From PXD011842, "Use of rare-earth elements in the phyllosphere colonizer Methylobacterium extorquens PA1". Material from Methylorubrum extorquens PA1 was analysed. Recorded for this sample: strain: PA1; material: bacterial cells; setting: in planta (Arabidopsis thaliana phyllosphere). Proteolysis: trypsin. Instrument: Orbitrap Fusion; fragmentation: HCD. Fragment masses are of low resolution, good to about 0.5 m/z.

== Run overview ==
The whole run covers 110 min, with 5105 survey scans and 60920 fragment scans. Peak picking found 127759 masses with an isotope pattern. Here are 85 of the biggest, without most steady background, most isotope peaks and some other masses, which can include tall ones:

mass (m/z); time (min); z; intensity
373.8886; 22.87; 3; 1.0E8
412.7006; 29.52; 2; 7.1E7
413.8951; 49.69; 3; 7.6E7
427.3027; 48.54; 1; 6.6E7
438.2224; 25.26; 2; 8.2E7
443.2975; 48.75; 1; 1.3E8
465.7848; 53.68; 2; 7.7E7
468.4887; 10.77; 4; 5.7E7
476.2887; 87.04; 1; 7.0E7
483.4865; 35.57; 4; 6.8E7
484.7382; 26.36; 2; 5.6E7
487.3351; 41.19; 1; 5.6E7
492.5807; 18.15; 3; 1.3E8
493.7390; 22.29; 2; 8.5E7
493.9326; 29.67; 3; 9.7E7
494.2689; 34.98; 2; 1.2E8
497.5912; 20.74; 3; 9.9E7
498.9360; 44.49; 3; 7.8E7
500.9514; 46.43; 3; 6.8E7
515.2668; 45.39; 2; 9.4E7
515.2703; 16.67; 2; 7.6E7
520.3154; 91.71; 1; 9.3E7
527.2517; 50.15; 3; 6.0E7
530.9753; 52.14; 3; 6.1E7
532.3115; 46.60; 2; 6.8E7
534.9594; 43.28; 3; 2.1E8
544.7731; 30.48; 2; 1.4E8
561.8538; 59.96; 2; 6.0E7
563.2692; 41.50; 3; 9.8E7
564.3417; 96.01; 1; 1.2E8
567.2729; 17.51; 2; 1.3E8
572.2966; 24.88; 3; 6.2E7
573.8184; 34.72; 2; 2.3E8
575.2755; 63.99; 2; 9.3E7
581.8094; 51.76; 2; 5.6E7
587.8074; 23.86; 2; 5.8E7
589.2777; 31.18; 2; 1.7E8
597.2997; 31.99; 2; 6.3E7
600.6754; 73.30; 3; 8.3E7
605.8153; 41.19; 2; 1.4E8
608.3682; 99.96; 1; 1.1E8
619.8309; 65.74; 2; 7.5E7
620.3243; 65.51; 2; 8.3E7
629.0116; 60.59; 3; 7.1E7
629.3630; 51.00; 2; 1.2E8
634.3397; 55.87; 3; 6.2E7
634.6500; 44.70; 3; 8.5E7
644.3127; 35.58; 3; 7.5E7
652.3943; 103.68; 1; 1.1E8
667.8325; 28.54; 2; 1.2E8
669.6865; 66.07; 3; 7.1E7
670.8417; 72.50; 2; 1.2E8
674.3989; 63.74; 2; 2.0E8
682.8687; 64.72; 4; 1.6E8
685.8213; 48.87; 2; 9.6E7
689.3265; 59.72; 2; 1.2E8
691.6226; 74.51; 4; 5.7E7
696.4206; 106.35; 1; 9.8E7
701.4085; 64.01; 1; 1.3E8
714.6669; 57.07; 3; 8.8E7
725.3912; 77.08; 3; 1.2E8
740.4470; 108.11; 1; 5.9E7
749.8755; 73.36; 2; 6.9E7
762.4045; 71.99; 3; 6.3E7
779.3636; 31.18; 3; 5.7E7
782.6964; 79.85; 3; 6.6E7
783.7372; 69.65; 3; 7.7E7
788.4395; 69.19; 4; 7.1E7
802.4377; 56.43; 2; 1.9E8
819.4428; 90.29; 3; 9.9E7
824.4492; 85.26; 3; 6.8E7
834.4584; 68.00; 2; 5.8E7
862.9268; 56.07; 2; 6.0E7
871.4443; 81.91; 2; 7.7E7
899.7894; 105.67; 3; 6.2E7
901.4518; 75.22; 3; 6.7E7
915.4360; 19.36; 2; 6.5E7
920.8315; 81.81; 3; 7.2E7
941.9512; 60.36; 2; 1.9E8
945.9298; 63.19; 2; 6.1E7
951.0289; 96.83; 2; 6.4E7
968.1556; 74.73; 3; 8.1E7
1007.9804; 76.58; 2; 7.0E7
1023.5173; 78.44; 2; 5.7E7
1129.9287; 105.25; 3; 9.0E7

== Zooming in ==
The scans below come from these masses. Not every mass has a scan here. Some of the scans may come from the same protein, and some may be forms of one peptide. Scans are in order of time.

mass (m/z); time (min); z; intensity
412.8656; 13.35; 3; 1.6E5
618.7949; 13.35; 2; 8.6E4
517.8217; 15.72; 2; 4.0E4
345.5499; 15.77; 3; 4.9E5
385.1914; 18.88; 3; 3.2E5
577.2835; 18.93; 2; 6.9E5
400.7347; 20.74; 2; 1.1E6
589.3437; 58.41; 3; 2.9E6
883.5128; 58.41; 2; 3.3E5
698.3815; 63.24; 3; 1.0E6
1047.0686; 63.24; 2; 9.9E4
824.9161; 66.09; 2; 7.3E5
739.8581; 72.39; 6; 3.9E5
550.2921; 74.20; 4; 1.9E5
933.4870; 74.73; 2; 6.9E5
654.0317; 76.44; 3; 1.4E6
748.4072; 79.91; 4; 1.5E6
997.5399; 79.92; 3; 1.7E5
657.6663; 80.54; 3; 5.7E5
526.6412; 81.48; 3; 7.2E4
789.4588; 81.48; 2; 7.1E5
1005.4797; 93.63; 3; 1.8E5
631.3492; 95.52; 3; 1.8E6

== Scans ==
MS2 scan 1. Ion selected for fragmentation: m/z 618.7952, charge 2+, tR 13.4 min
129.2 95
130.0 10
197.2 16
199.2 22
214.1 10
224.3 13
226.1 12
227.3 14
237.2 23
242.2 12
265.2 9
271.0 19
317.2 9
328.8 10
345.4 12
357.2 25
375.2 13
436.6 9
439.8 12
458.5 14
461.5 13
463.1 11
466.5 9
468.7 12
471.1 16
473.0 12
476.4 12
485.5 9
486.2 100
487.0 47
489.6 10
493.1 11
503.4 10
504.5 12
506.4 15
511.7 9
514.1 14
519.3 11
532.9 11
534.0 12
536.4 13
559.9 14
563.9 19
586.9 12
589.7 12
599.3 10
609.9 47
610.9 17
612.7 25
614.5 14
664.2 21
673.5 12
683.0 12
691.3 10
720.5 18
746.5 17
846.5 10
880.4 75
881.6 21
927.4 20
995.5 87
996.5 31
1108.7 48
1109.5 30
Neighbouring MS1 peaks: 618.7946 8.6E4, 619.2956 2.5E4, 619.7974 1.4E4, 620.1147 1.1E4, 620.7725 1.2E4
Proposed sequence: QLSNTASSSDAR (confidence 0.85)
From: Uncharacterized protein (Mchl_5329, B7KWL3, Methylorubrum extorquens)
Interpreted peaks: a2 (214.1) | b2 (242.2) | precursor-H2O++ (609.9) | y10 (995.5) | y10 13C (996.5) | y11 (1108.7)

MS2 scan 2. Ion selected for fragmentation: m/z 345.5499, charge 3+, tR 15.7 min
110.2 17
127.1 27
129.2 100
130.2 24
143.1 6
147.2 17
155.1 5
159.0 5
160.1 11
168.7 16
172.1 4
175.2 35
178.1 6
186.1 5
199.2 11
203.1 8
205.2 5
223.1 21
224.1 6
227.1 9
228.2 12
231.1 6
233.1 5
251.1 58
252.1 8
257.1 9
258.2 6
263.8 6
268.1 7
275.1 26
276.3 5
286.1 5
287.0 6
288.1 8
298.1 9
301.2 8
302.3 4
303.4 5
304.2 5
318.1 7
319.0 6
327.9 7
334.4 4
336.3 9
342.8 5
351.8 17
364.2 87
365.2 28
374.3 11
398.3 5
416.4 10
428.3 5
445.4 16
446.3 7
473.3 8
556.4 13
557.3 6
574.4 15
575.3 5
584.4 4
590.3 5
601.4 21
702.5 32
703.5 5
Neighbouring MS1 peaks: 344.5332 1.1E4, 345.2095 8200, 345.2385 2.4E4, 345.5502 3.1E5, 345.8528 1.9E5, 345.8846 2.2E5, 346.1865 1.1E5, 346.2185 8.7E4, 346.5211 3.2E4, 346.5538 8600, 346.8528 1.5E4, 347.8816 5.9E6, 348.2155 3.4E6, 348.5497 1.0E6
Proposed sequence: HLIPEAVKK (confidence 0.99)
From: Lon protease (lon, A0AAX3WQH4, Methylorubrum extorquens)
Interpreted peaks: y1-H2O (129.2) | y1 (147.2) | y4++ or a2 (223.1) | b4++ (231.1) | b2-H2O (233.1) | b2 (251.1) | y2-H2O (257.1) | y2 (275.1) | y6++ or a3 (336.3) | b3 (364.2) | b3 13C (365.2) | y3 (374.3) | y5 (574.4) | y5 13C (575.3) | b5 (590.3)

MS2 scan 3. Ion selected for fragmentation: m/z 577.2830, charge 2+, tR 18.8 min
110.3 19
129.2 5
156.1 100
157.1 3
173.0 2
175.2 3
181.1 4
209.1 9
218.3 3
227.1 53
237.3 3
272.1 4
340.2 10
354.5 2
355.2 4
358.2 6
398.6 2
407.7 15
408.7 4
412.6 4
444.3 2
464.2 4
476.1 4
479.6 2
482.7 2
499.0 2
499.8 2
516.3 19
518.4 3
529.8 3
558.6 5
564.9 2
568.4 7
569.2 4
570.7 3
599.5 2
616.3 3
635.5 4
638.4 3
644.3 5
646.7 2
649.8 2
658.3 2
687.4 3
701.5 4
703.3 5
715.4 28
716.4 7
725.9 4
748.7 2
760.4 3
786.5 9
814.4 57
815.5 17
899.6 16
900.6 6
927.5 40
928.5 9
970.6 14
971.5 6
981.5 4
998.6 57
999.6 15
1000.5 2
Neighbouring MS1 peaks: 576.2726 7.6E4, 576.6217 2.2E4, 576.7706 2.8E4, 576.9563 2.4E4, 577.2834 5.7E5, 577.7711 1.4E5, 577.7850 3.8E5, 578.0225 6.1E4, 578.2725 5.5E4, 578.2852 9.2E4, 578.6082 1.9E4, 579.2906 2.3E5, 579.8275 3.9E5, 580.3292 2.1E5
Proposed sequence: RDEDGAAVIAH (confidence 0.99)
From: Lon protease (lon, A0AAX3WQH4, Methylorubrum extorquens)
Interpreted peaks: a1 (129.2) | y1 (156.1) | y2-H2O (209.1) | y2 (227.1) | y3 (340.2) | b8++ (407.7) | b4 (516.3) | a6 (616.3) | y7 (638.4) | b6 (644.3) | b7 (715.4) | b7 13C (716.4) | b8 (814.4) | b8 13C (815.5) | b9 (927.5) | b9 13C (928.5) | a10 (970.6) | b10-NH3 (981.5) | b10 (998.6) | b10 13C (999.6)

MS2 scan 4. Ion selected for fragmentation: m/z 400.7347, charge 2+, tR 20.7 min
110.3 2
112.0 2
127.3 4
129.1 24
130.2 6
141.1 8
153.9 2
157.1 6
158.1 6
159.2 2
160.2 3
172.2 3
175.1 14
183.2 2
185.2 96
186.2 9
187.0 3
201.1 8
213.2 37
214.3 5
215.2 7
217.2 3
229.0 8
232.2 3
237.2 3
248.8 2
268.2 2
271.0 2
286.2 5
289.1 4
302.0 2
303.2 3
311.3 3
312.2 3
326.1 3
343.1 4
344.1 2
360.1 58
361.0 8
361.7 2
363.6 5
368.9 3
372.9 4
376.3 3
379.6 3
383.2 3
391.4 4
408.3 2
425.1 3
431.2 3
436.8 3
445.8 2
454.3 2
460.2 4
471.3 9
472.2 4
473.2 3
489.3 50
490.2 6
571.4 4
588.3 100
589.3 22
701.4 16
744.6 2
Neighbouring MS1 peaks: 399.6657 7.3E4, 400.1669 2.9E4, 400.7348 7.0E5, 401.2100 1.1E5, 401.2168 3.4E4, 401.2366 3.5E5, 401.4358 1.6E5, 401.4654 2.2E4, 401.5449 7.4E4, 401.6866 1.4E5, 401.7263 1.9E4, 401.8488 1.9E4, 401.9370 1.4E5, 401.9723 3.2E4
Proposed sequence: VLVEGAGR (confidence 0.99)
From: Lon protease (lon, A0AAX3WQH4, Methylorubrum extorquens)
Interpreted peaks: y1-H2O (157.1) | y1 (175.1) | a2 (185.2) | b2 (213.2) | y2 (232.2) | y3 (303.2) | b3 (312.2) | y4 (360.1) | y4 13C (361.0) | y5-H2O (471.3) | y5 (489.3) | y5 13C (490.2) | y6 (588.3) | y6 13C (589.3) | y7 (701.4)

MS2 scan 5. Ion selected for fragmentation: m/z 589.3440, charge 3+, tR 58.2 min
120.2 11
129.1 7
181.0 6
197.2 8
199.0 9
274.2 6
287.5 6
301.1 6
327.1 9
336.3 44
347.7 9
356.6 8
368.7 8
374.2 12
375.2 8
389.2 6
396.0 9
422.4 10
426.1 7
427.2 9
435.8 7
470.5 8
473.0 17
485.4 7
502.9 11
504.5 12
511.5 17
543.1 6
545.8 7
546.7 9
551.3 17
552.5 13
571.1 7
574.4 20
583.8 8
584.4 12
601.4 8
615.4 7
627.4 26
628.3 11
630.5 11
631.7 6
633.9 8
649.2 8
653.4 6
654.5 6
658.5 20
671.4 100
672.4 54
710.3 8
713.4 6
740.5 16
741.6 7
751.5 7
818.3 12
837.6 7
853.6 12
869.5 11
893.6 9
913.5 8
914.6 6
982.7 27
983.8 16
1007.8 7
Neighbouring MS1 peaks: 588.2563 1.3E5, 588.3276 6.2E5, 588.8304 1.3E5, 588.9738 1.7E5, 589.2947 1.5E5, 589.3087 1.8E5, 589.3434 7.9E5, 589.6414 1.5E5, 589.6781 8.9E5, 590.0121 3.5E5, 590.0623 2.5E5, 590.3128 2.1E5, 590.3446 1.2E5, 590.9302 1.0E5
Proposed sequence: IADKQAILEIPTVAQR (confidence 0.99)
From: Lon protease (lon, A0AAX3WQH4, Methylorubrum extorquens)
Interpreted peaks: y6++ (336.3) | y3 (374.2) | b8++ (427.2) | y5 (574.4) | b6 (627.4) | b6 13C (628.3) | y6-H2O (653.4) | y6 (671.4) | y6 13C (672.4) | b7 (740.5) | b7 13C (741.6) | b8 (853.6) | y8 (913.5) | b9 (982.7) | b9 13C (983.8)

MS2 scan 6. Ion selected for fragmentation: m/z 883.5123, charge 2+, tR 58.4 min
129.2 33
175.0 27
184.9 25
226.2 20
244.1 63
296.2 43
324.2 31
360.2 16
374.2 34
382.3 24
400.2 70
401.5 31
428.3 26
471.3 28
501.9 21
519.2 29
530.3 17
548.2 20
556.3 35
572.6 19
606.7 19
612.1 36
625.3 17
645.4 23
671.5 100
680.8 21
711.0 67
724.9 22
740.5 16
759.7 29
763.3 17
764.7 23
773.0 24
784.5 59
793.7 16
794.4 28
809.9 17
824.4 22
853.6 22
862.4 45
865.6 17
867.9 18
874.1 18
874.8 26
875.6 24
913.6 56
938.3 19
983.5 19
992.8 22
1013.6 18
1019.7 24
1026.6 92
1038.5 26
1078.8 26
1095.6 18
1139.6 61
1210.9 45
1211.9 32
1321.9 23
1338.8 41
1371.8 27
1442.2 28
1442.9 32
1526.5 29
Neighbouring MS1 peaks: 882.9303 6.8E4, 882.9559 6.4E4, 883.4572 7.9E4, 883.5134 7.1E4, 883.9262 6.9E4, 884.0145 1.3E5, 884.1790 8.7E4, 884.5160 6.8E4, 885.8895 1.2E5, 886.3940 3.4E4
The same neutral mass as scan 5, at another charge and at about the same time. Shared peaks include that scan's b7, b8, y3, y6 and y8.
Proposed sequence: IADKQAILEIPTVAQR (confidence 0.99)
From: Lon protease (lon, A0AAX3WQH4, Methylorubrum extorquens)
Interpreted peaks: y3 (374.2) | b4 (428.3) | b5 (556.3) | y6 (671.5) | b7 (740.5) | y7 (784.5) | b8 (853.6) | precursor-H2O++ (874.8) | y8 (913.6) | y9 (1026.6) | b10 (1095.6) | y10 (1139.6) | y11 (1210.9) | y11 13C (1211.9) | y12-NH3 (1321.9) | y12 (1338.8)

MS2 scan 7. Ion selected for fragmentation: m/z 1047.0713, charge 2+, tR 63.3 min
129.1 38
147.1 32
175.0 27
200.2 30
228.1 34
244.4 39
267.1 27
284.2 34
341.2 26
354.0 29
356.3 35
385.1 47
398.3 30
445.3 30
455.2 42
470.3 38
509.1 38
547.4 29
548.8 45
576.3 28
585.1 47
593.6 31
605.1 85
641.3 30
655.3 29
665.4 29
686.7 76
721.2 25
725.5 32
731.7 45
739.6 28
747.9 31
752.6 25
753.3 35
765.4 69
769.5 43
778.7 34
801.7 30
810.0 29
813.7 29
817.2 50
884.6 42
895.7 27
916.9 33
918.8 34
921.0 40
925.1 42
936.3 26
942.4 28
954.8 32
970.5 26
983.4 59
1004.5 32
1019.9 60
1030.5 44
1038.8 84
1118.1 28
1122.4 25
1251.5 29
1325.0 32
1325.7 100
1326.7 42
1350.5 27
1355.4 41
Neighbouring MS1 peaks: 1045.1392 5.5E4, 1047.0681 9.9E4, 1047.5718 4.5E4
Proposed sequence: VKQVEANPETLPEFLGPPK (confidence 0.99)
From: Lon protease (lon, A0AAX3WQH4, Methylorubrum extorquens)
Interpreted peaks: y1-H2O (129.1) | y1 (147.1) | a2 (200.2) | b2 (228.1) | y2 (244.4) | y3 (341.2) | b3 (356.3) | y4 (398.3) | b4 (455.2) | b6 (655.3) | b7-NH3 (752.6) | b7 (769.5) | y8 (884.6) | y12 (1325.0)

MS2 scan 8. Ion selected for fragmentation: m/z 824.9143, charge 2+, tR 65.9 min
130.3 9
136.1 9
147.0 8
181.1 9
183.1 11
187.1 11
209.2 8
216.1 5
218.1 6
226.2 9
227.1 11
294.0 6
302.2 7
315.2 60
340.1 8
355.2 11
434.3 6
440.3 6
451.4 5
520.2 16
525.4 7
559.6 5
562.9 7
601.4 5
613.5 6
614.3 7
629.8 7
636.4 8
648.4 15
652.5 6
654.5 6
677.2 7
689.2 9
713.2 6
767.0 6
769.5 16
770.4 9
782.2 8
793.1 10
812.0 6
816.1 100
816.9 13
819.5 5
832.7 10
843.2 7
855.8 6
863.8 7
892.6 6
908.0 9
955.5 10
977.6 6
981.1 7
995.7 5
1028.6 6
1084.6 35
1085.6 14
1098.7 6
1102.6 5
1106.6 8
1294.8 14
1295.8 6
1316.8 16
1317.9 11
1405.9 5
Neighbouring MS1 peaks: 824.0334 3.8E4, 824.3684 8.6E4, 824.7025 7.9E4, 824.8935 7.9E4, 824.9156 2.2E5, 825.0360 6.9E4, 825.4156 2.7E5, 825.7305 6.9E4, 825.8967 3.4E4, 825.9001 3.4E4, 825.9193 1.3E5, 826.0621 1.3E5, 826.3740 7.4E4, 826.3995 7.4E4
Proposed sequence: QPEPIEWDEPLPAK (confidence 0.99)
From: Lon protease (lon, A0AAX3WQH4, Methylorubrum extorquens)
Interpreted peaks: y1 (147.0) | b2-NH3 (209.2) | y2 (218.1) | b2 (226.2) | y3 (315.2) | b3 (355.2) | b4-H2O (434.3) | y5 (525.4) | y6-H2O (636.4) | y6 (654.5) | y7 (769.5) | y7 13C (770.4) | precursor-H2O++ (816.1) | y8 (955.5) | b8-H2O (977.6) | y9 (1084.6) | y9 13C (1085.6) | b9-H2O (1106.6) | y11 (1294.8) | y11 13C (1295.8) | b11-H2O (1316.8) | b11-H2O 13C (1317.9) | y12-H2O (1405.9)

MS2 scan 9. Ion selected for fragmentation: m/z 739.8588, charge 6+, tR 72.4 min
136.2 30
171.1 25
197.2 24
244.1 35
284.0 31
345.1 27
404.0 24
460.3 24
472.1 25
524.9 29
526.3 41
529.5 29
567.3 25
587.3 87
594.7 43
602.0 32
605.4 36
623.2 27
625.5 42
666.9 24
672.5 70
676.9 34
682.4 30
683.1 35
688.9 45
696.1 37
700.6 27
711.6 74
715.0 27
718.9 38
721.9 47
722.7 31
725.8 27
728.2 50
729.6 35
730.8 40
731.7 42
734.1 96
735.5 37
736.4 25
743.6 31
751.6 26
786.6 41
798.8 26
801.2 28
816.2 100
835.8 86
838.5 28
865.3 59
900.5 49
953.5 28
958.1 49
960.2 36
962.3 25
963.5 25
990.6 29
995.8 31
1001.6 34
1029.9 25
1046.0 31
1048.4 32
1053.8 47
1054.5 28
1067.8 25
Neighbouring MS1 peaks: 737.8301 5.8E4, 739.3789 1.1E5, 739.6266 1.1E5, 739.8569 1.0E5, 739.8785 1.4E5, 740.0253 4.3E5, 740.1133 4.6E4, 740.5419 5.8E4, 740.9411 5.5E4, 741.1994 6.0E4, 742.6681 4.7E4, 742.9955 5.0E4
Proposed sequence: no confident match

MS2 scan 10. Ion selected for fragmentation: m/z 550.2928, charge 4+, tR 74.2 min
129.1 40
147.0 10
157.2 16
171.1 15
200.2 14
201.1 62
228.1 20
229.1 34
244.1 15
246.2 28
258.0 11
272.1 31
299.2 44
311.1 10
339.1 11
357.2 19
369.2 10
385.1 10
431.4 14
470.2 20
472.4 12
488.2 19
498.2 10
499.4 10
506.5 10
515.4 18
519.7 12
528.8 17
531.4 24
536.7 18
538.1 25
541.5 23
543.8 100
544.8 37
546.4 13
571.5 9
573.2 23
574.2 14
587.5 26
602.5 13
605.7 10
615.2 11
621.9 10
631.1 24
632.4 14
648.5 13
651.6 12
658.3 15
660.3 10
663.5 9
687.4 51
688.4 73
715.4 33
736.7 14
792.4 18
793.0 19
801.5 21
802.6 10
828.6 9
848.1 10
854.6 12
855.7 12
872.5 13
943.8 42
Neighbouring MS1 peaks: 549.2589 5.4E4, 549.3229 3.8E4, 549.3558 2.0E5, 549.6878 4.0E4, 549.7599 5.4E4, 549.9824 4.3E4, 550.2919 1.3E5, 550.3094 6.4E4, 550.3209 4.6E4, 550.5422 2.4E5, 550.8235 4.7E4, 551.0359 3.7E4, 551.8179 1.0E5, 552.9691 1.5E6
Proposed sequence: DLLGAQQVLDSDHFGLDKVK (confidence 0.99)
From: Lon protease (lon, A0AAX3WQH4, Methylorubrum extorquens)
Interpreted peaks: y1-H2O (129.1) | y1 (147.0) | a2 (201.1) | b2 (229.1) | y2 (246.2) | b5 (470.2) | y8++ or y4-NH3 (472.4) | y10++ (573.2) | y5 (602.5) | y11++ (631.1) | y12++ (687.4) | b16++ (855.7) | y8 (943.8)

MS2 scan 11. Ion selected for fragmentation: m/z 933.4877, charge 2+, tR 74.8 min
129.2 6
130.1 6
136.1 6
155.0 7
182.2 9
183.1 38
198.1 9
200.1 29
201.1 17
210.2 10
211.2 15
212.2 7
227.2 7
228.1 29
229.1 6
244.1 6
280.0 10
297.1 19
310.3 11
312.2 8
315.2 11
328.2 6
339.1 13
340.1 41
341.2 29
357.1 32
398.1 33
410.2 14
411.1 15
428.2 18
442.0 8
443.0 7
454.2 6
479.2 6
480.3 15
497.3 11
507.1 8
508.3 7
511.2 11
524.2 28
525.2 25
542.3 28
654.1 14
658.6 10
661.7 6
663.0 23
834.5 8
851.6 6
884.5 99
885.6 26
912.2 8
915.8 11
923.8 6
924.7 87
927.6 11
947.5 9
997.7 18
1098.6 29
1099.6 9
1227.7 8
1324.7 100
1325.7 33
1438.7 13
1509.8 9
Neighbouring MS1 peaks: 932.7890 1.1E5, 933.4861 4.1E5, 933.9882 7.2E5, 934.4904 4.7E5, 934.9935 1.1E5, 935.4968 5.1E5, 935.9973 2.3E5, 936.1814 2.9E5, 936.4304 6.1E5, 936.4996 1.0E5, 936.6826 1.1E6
Compared with scan 7, this peptide measures about 227.17 Da lighter. Shared peaks include that scan's y2, y4, y8 and y12. Moved by the same mass: scan 7's b4 to 228.1 (b2 here), b6 to 428.2 (b4 here), b7 to 542.3 (b5 here).
Proposed sequence: QVEANPETLPEFLGPPK (confidence 0.99)
From: Lon protease (lon, A0AAX3WQH4, Methylorubrum extorquens)
Interpreted peaks: y1-H2O (129.2) | a2 (200.1) | b2-H2O (210.2) | b2-NH3 (211.2) | y2-NH3 (227.2) | b2 (228.1) | y2 (244.1) | b3-H2O (339.1) | b3-NH3 (340.1) | b3 (357.1) | y4 (398.1) | b4-H2O (410.2) | b4-NH3 (411.1) | b4 (428.2) | y5 (511.2) | b5-H2O (524.2) | b5 (542.3) | y12-H2O++ (654.1) | y6 (658.6) | y12++ (663.0) | b8-H2O (851.6) | y8 (884.5) | y8 13C (885.6) | precursor-H2O++ (924.7) | y9 (997.7) | y10 (1098.6) | y10 13C (1099.6) | y11 (1227.7) | y12 (1324.7) | y12 13C (1325.7) | y13 (1438.7) | y14 (1509.8)

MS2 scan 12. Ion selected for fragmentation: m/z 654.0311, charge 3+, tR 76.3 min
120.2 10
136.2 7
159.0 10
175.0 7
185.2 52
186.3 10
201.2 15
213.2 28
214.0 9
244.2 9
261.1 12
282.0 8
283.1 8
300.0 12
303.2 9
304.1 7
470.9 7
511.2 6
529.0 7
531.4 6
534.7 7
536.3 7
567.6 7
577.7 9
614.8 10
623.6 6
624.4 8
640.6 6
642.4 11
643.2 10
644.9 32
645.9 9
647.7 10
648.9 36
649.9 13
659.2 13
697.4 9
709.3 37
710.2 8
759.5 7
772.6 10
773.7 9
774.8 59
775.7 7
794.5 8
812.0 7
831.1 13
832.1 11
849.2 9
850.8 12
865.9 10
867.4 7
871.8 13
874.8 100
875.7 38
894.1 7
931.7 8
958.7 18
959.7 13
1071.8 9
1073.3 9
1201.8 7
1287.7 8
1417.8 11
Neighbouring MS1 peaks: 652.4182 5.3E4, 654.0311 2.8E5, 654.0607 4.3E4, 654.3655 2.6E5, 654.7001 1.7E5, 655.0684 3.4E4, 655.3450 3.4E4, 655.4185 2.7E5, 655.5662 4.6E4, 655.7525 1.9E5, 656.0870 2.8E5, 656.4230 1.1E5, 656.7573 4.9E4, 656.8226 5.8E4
Proposed sequence: VLSLMESEISVLQVEKR (confidence 0.99)
From: Lon protease (lon, A0AAX3WQH4, Methylorubrum extorquens)
Interpreted peaks: y1 (175.0) | a2 (185.2) | b2 (213.2) | b3 (300.0) | y2 (303.2) | y8-H2O++ (470.9) | y4 (531.4) | y5-NH3 or b12-H2O++ (642.4) | y5 (659.2) | y12++ (709.3) | y6 (772.6) | y13++ (774.8) | y14++ (831.1) | y7 (871.8) | y15++ (874.8) | y8 (958.7) | y8 13C (959.7) | y9 (1071.8) | y11 (1287.7)

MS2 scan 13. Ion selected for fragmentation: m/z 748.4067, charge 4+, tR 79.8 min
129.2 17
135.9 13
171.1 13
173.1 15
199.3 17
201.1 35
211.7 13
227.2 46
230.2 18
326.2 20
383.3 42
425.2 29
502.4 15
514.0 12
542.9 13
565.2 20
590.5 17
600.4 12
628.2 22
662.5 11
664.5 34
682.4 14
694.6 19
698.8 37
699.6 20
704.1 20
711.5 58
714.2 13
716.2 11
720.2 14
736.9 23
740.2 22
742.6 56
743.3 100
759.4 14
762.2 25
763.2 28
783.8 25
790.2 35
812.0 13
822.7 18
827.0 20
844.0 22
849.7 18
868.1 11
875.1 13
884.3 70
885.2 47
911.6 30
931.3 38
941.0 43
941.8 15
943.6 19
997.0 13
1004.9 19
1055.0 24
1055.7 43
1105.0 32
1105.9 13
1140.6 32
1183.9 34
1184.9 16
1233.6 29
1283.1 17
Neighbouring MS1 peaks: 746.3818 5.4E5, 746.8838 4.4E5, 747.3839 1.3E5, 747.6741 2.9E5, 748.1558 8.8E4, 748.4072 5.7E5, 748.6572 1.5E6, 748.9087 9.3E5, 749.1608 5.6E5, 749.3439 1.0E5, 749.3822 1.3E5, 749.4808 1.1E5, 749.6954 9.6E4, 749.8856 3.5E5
Proposed sequence: ISPEVVSAVTQIDEPSKLADTVGSHLAVK (confidence 0.90)
From: Lon protease (lon, A0AAX3WQH4, Methylorubrum extorquens)
Interpreted peaks: y1-H2O (129.2) | a2 (173.1) | b2 (201.1) | y10++ (514.0) | y7 (711.5) | y21+++ (736.9) | y15++ (762.2) | y24+++ (822.7) | y17++ (884.3) | y9 (911.6) | y27+++ (931.3) | y18++ (941.0) | y19++ (1004.9) | y20++ (1055.0) | y21++ (1105.0) | y23++ (1183.9) | y24++ (1233.6) | y25++ (1283.1)

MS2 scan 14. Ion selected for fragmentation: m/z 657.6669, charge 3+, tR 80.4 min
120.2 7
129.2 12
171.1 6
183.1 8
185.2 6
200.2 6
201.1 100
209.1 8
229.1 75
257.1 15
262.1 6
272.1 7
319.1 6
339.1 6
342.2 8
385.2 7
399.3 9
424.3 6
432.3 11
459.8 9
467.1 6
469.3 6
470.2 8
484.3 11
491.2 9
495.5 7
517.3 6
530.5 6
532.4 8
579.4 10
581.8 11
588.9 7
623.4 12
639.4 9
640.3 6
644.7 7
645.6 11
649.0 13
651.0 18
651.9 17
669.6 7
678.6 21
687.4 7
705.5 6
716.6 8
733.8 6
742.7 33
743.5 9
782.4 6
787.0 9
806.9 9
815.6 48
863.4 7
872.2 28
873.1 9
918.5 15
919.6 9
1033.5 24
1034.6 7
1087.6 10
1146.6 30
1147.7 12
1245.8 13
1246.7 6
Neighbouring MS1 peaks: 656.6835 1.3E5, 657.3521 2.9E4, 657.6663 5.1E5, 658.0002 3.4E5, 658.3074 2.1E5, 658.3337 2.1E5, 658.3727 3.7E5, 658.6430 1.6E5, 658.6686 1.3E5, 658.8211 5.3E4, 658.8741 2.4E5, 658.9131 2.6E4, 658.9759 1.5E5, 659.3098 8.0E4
Compared with scan 10, this peptide measures about 227.16 Da lighter. Recurring here: scan 10's b2 and b5. Moved by the same mass, divided by the ion's charge: that scan's y10++ to 459.8 (y8++ here), y11++ to 517.3 (y9++ here).
Proposed sequence: DLLGAQQVLDSDHFGLDK (confidence 0.99)
From: Lon protease (lon, A0AAX3WQH4, Methylorubrum extorquens)
Interpreted peaks: Imm-F (120.2) | y1-H2O (129.2) | a2 (201.1) | b2 (229.1) | y2 (262.1) | b3 (342.2) | b4 (399.3) | y4 (432.3) | y8++ (459.8) | b5 (470.2) | y9++ (517.3) | y5 (579.4) | y16+++ (581.8) | y11++ (623.4) | y12-H2O++ (678.6) | y12++ (687.4) | y13-H2O++ (742.7) | y14++ (787.0) | y15++ (815.6) | y16++ (872.2) | y8 (918.5) | y8 13C (919.6) | y9 (1033.5) | y9 13C (1034.6) | y10 (1146.6) | y10 13C (1147.7) | y11 (1245.8) | y11 13C (1246.7)

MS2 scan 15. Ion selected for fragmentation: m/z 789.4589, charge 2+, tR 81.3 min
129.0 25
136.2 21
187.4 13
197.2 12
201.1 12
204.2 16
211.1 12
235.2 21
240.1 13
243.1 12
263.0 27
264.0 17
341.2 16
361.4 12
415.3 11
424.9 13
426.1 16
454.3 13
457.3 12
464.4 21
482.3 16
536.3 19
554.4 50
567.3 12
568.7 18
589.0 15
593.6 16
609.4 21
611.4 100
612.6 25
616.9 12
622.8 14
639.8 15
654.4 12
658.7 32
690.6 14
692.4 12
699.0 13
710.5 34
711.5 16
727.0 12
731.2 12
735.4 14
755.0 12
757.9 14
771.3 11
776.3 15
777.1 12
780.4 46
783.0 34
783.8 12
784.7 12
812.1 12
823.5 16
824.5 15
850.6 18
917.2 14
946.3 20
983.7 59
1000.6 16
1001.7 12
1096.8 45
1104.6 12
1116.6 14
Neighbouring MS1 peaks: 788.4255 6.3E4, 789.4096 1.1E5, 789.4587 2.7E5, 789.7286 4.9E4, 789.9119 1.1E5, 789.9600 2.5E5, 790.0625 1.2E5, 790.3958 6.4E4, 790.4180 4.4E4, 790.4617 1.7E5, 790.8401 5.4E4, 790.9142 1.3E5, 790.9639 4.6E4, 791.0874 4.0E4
Proposed sequence: LTGPILC(cam)LVGPPGVGK (confidence 0.99)
From: Lon protease (lon, A0AAX3WQH4, Methylorubrum extorquens)
Interpreted peaks: b2-H2O (197.2) | y2 (204.2) | a4 (341.2) | y5 (457.3) | b5-H2O (464.4) | b5 (482.3) | y6-H2O (536.3) | y6 (554.4) | y7 (611.4) | y8 (710.5) | y8 13C (711.5) | precursor-H2O++ (780.4) | y9 (823.5) | b8-H2O (850.6) | y10 (983.7) | y11 (1096.8)

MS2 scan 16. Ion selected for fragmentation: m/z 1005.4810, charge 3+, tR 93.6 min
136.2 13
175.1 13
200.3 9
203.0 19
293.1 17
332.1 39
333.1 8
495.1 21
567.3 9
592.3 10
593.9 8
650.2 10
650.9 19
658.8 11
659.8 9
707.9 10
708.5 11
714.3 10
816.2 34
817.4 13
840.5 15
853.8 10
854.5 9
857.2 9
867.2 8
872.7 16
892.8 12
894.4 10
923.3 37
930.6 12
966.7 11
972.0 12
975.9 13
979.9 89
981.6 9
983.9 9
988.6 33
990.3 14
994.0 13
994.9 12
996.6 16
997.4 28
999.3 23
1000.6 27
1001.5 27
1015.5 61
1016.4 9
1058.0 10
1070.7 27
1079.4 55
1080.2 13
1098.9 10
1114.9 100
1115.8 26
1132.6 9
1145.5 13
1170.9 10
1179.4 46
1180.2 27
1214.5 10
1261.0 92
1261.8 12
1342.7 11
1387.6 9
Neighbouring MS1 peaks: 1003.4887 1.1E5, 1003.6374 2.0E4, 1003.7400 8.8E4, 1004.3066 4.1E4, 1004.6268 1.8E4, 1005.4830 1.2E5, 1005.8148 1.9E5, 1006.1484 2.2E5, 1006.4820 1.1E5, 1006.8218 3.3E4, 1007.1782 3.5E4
Proposed sequence: SDEYYEAQALTLTDDLGDRVEAEALAR (confidence 0.99)
From: Lon protease (lon, A0AAX3WQH4, Methylorubrum extorquens)
Interpreted peaks: Imm-Y (136.2) | y1 (175.1) | b2 (203.0) | b3 (332.1) | b4 (495.1) | y11++ (593.9) | y13++ (707.9) | y15++ (816.2) | y8-H2O or b7-H2O (840.5) | y16++ (872.7) | y17++ (923.3) | y18++ (979.9) | y9-H2O (996.6) | y20++ or b19++ (1079.4) | y21++ (1114.9) | y22++ (1179.4) | y23++ (1261.0)

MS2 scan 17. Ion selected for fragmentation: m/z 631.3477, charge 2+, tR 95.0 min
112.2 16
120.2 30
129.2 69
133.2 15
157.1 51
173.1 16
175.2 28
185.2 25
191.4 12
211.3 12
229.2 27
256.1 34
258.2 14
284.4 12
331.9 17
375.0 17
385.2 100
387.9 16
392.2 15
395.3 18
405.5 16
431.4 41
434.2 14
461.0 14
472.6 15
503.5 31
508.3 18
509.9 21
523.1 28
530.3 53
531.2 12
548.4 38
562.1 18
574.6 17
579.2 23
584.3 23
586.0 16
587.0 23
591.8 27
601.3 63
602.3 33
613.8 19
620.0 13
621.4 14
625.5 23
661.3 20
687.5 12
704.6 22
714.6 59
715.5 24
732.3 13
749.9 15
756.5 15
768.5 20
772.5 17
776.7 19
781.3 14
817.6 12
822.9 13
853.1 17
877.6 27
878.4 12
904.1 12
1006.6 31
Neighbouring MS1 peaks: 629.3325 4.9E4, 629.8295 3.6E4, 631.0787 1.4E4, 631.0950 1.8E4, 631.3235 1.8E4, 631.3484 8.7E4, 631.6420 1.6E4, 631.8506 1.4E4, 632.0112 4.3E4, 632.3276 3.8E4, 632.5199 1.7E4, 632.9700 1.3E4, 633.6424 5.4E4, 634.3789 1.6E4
Proposed sequence: (carb)-IVEYLAVQQR (confidence 0.90)
From: Lon protease (lon, A0AAX3WQH4, Methylorubrum extorquens)
Interpreted peaks: a1 (129.2) | b1 (157.1) | y1 (175.2) | b2 (256.1) | b3 (385.2) | y3 (431.4) | y4 (530.3) | y4 13C (531.2) | b4 (548.4) | y5 (601.3) | y5 13C (602.3) | b5 (661.3) | y6 (714.6) | y6 13C (715.5) | b6 (732.3) | y7 (877.6) | y7 13C (878.4) | y8 (1006.6)

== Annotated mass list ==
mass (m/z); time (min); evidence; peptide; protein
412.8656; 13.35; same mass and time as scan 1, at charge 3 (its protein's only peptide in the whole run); QLSNTASSSDAR; Uncharacterized protein (B7KWL3) (rests on one peptide)
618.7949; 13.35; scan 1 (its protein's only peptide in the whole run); QLSNTASSSDAR; Uncharacterized protein (B7KWL3) (rests on one peptide)
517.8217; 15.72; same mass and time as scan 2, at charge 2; HLIPEAVKK; lon
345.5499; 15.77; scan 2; HLIPEAVKK; lon
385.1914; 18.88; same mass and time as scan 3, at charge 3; RDEDGAAVIAH; lon
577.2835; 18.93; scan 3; RDEDGAAVIAH; lon
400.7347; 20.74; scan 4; VLVEGAGR; lon
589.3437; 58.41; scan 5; IADKQAILEIPTVAQR; lon
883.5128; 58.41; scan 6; IADKQAILEIPTVAQR; lon
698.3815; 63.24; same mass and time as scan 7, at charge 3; VKQVEANPETLPEFLGPPK; lon
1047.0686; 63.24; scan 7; VKQVEANPETLPEFLGPPK; lon
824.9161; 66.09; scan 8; QPEPIEWDEPLPAK; lon
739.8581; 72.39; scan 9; unassigned; -
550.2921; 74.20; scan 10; DLLGAQQVLDSDHFGLDKVK; lon
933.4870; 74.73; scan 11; QVEANPETLPEFLGPPK; lon
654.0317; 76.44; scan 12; VLSLMESEISVLQVEKR; lon
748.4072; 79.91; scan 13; ISPEVVSAVTQIDEPSKLADTVGSHLAVK; lon
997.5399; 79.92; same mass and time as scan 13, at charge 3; ISPEVVSAVTQIDEPSKLADTVGSHLAVK; lon
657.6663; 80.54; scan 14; DLLGAQQVLDSDHFGLDK; lon
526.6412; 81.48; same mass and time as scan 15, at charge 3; LTGPILC(cam)LVGPPGVGK; lon
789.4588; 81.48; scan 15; LTGPILC(cam)LVGPPGVGK; lon
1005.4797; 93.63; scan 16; SDEYYEAQALTLTDDLGDRVEAEALAR; lon
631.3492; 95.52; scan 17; (carb)-IVEYLAVQQR; lon

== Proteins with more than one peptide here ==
- Scans 2, 3, 4, 5, 6, 7, 8, 10, 11, 12, 13, 14, 15, 16 and 17: 14 peptides of Lon protease (lon, A0AAX3WQH4, Methylorubrum extorquens). These scans cover residues 97-104, 113-139, 155-199, 203-219, 318-337, 340-349, 353-368, 511-519, 570-588, 779-792 and 796-806 of its 806 residues.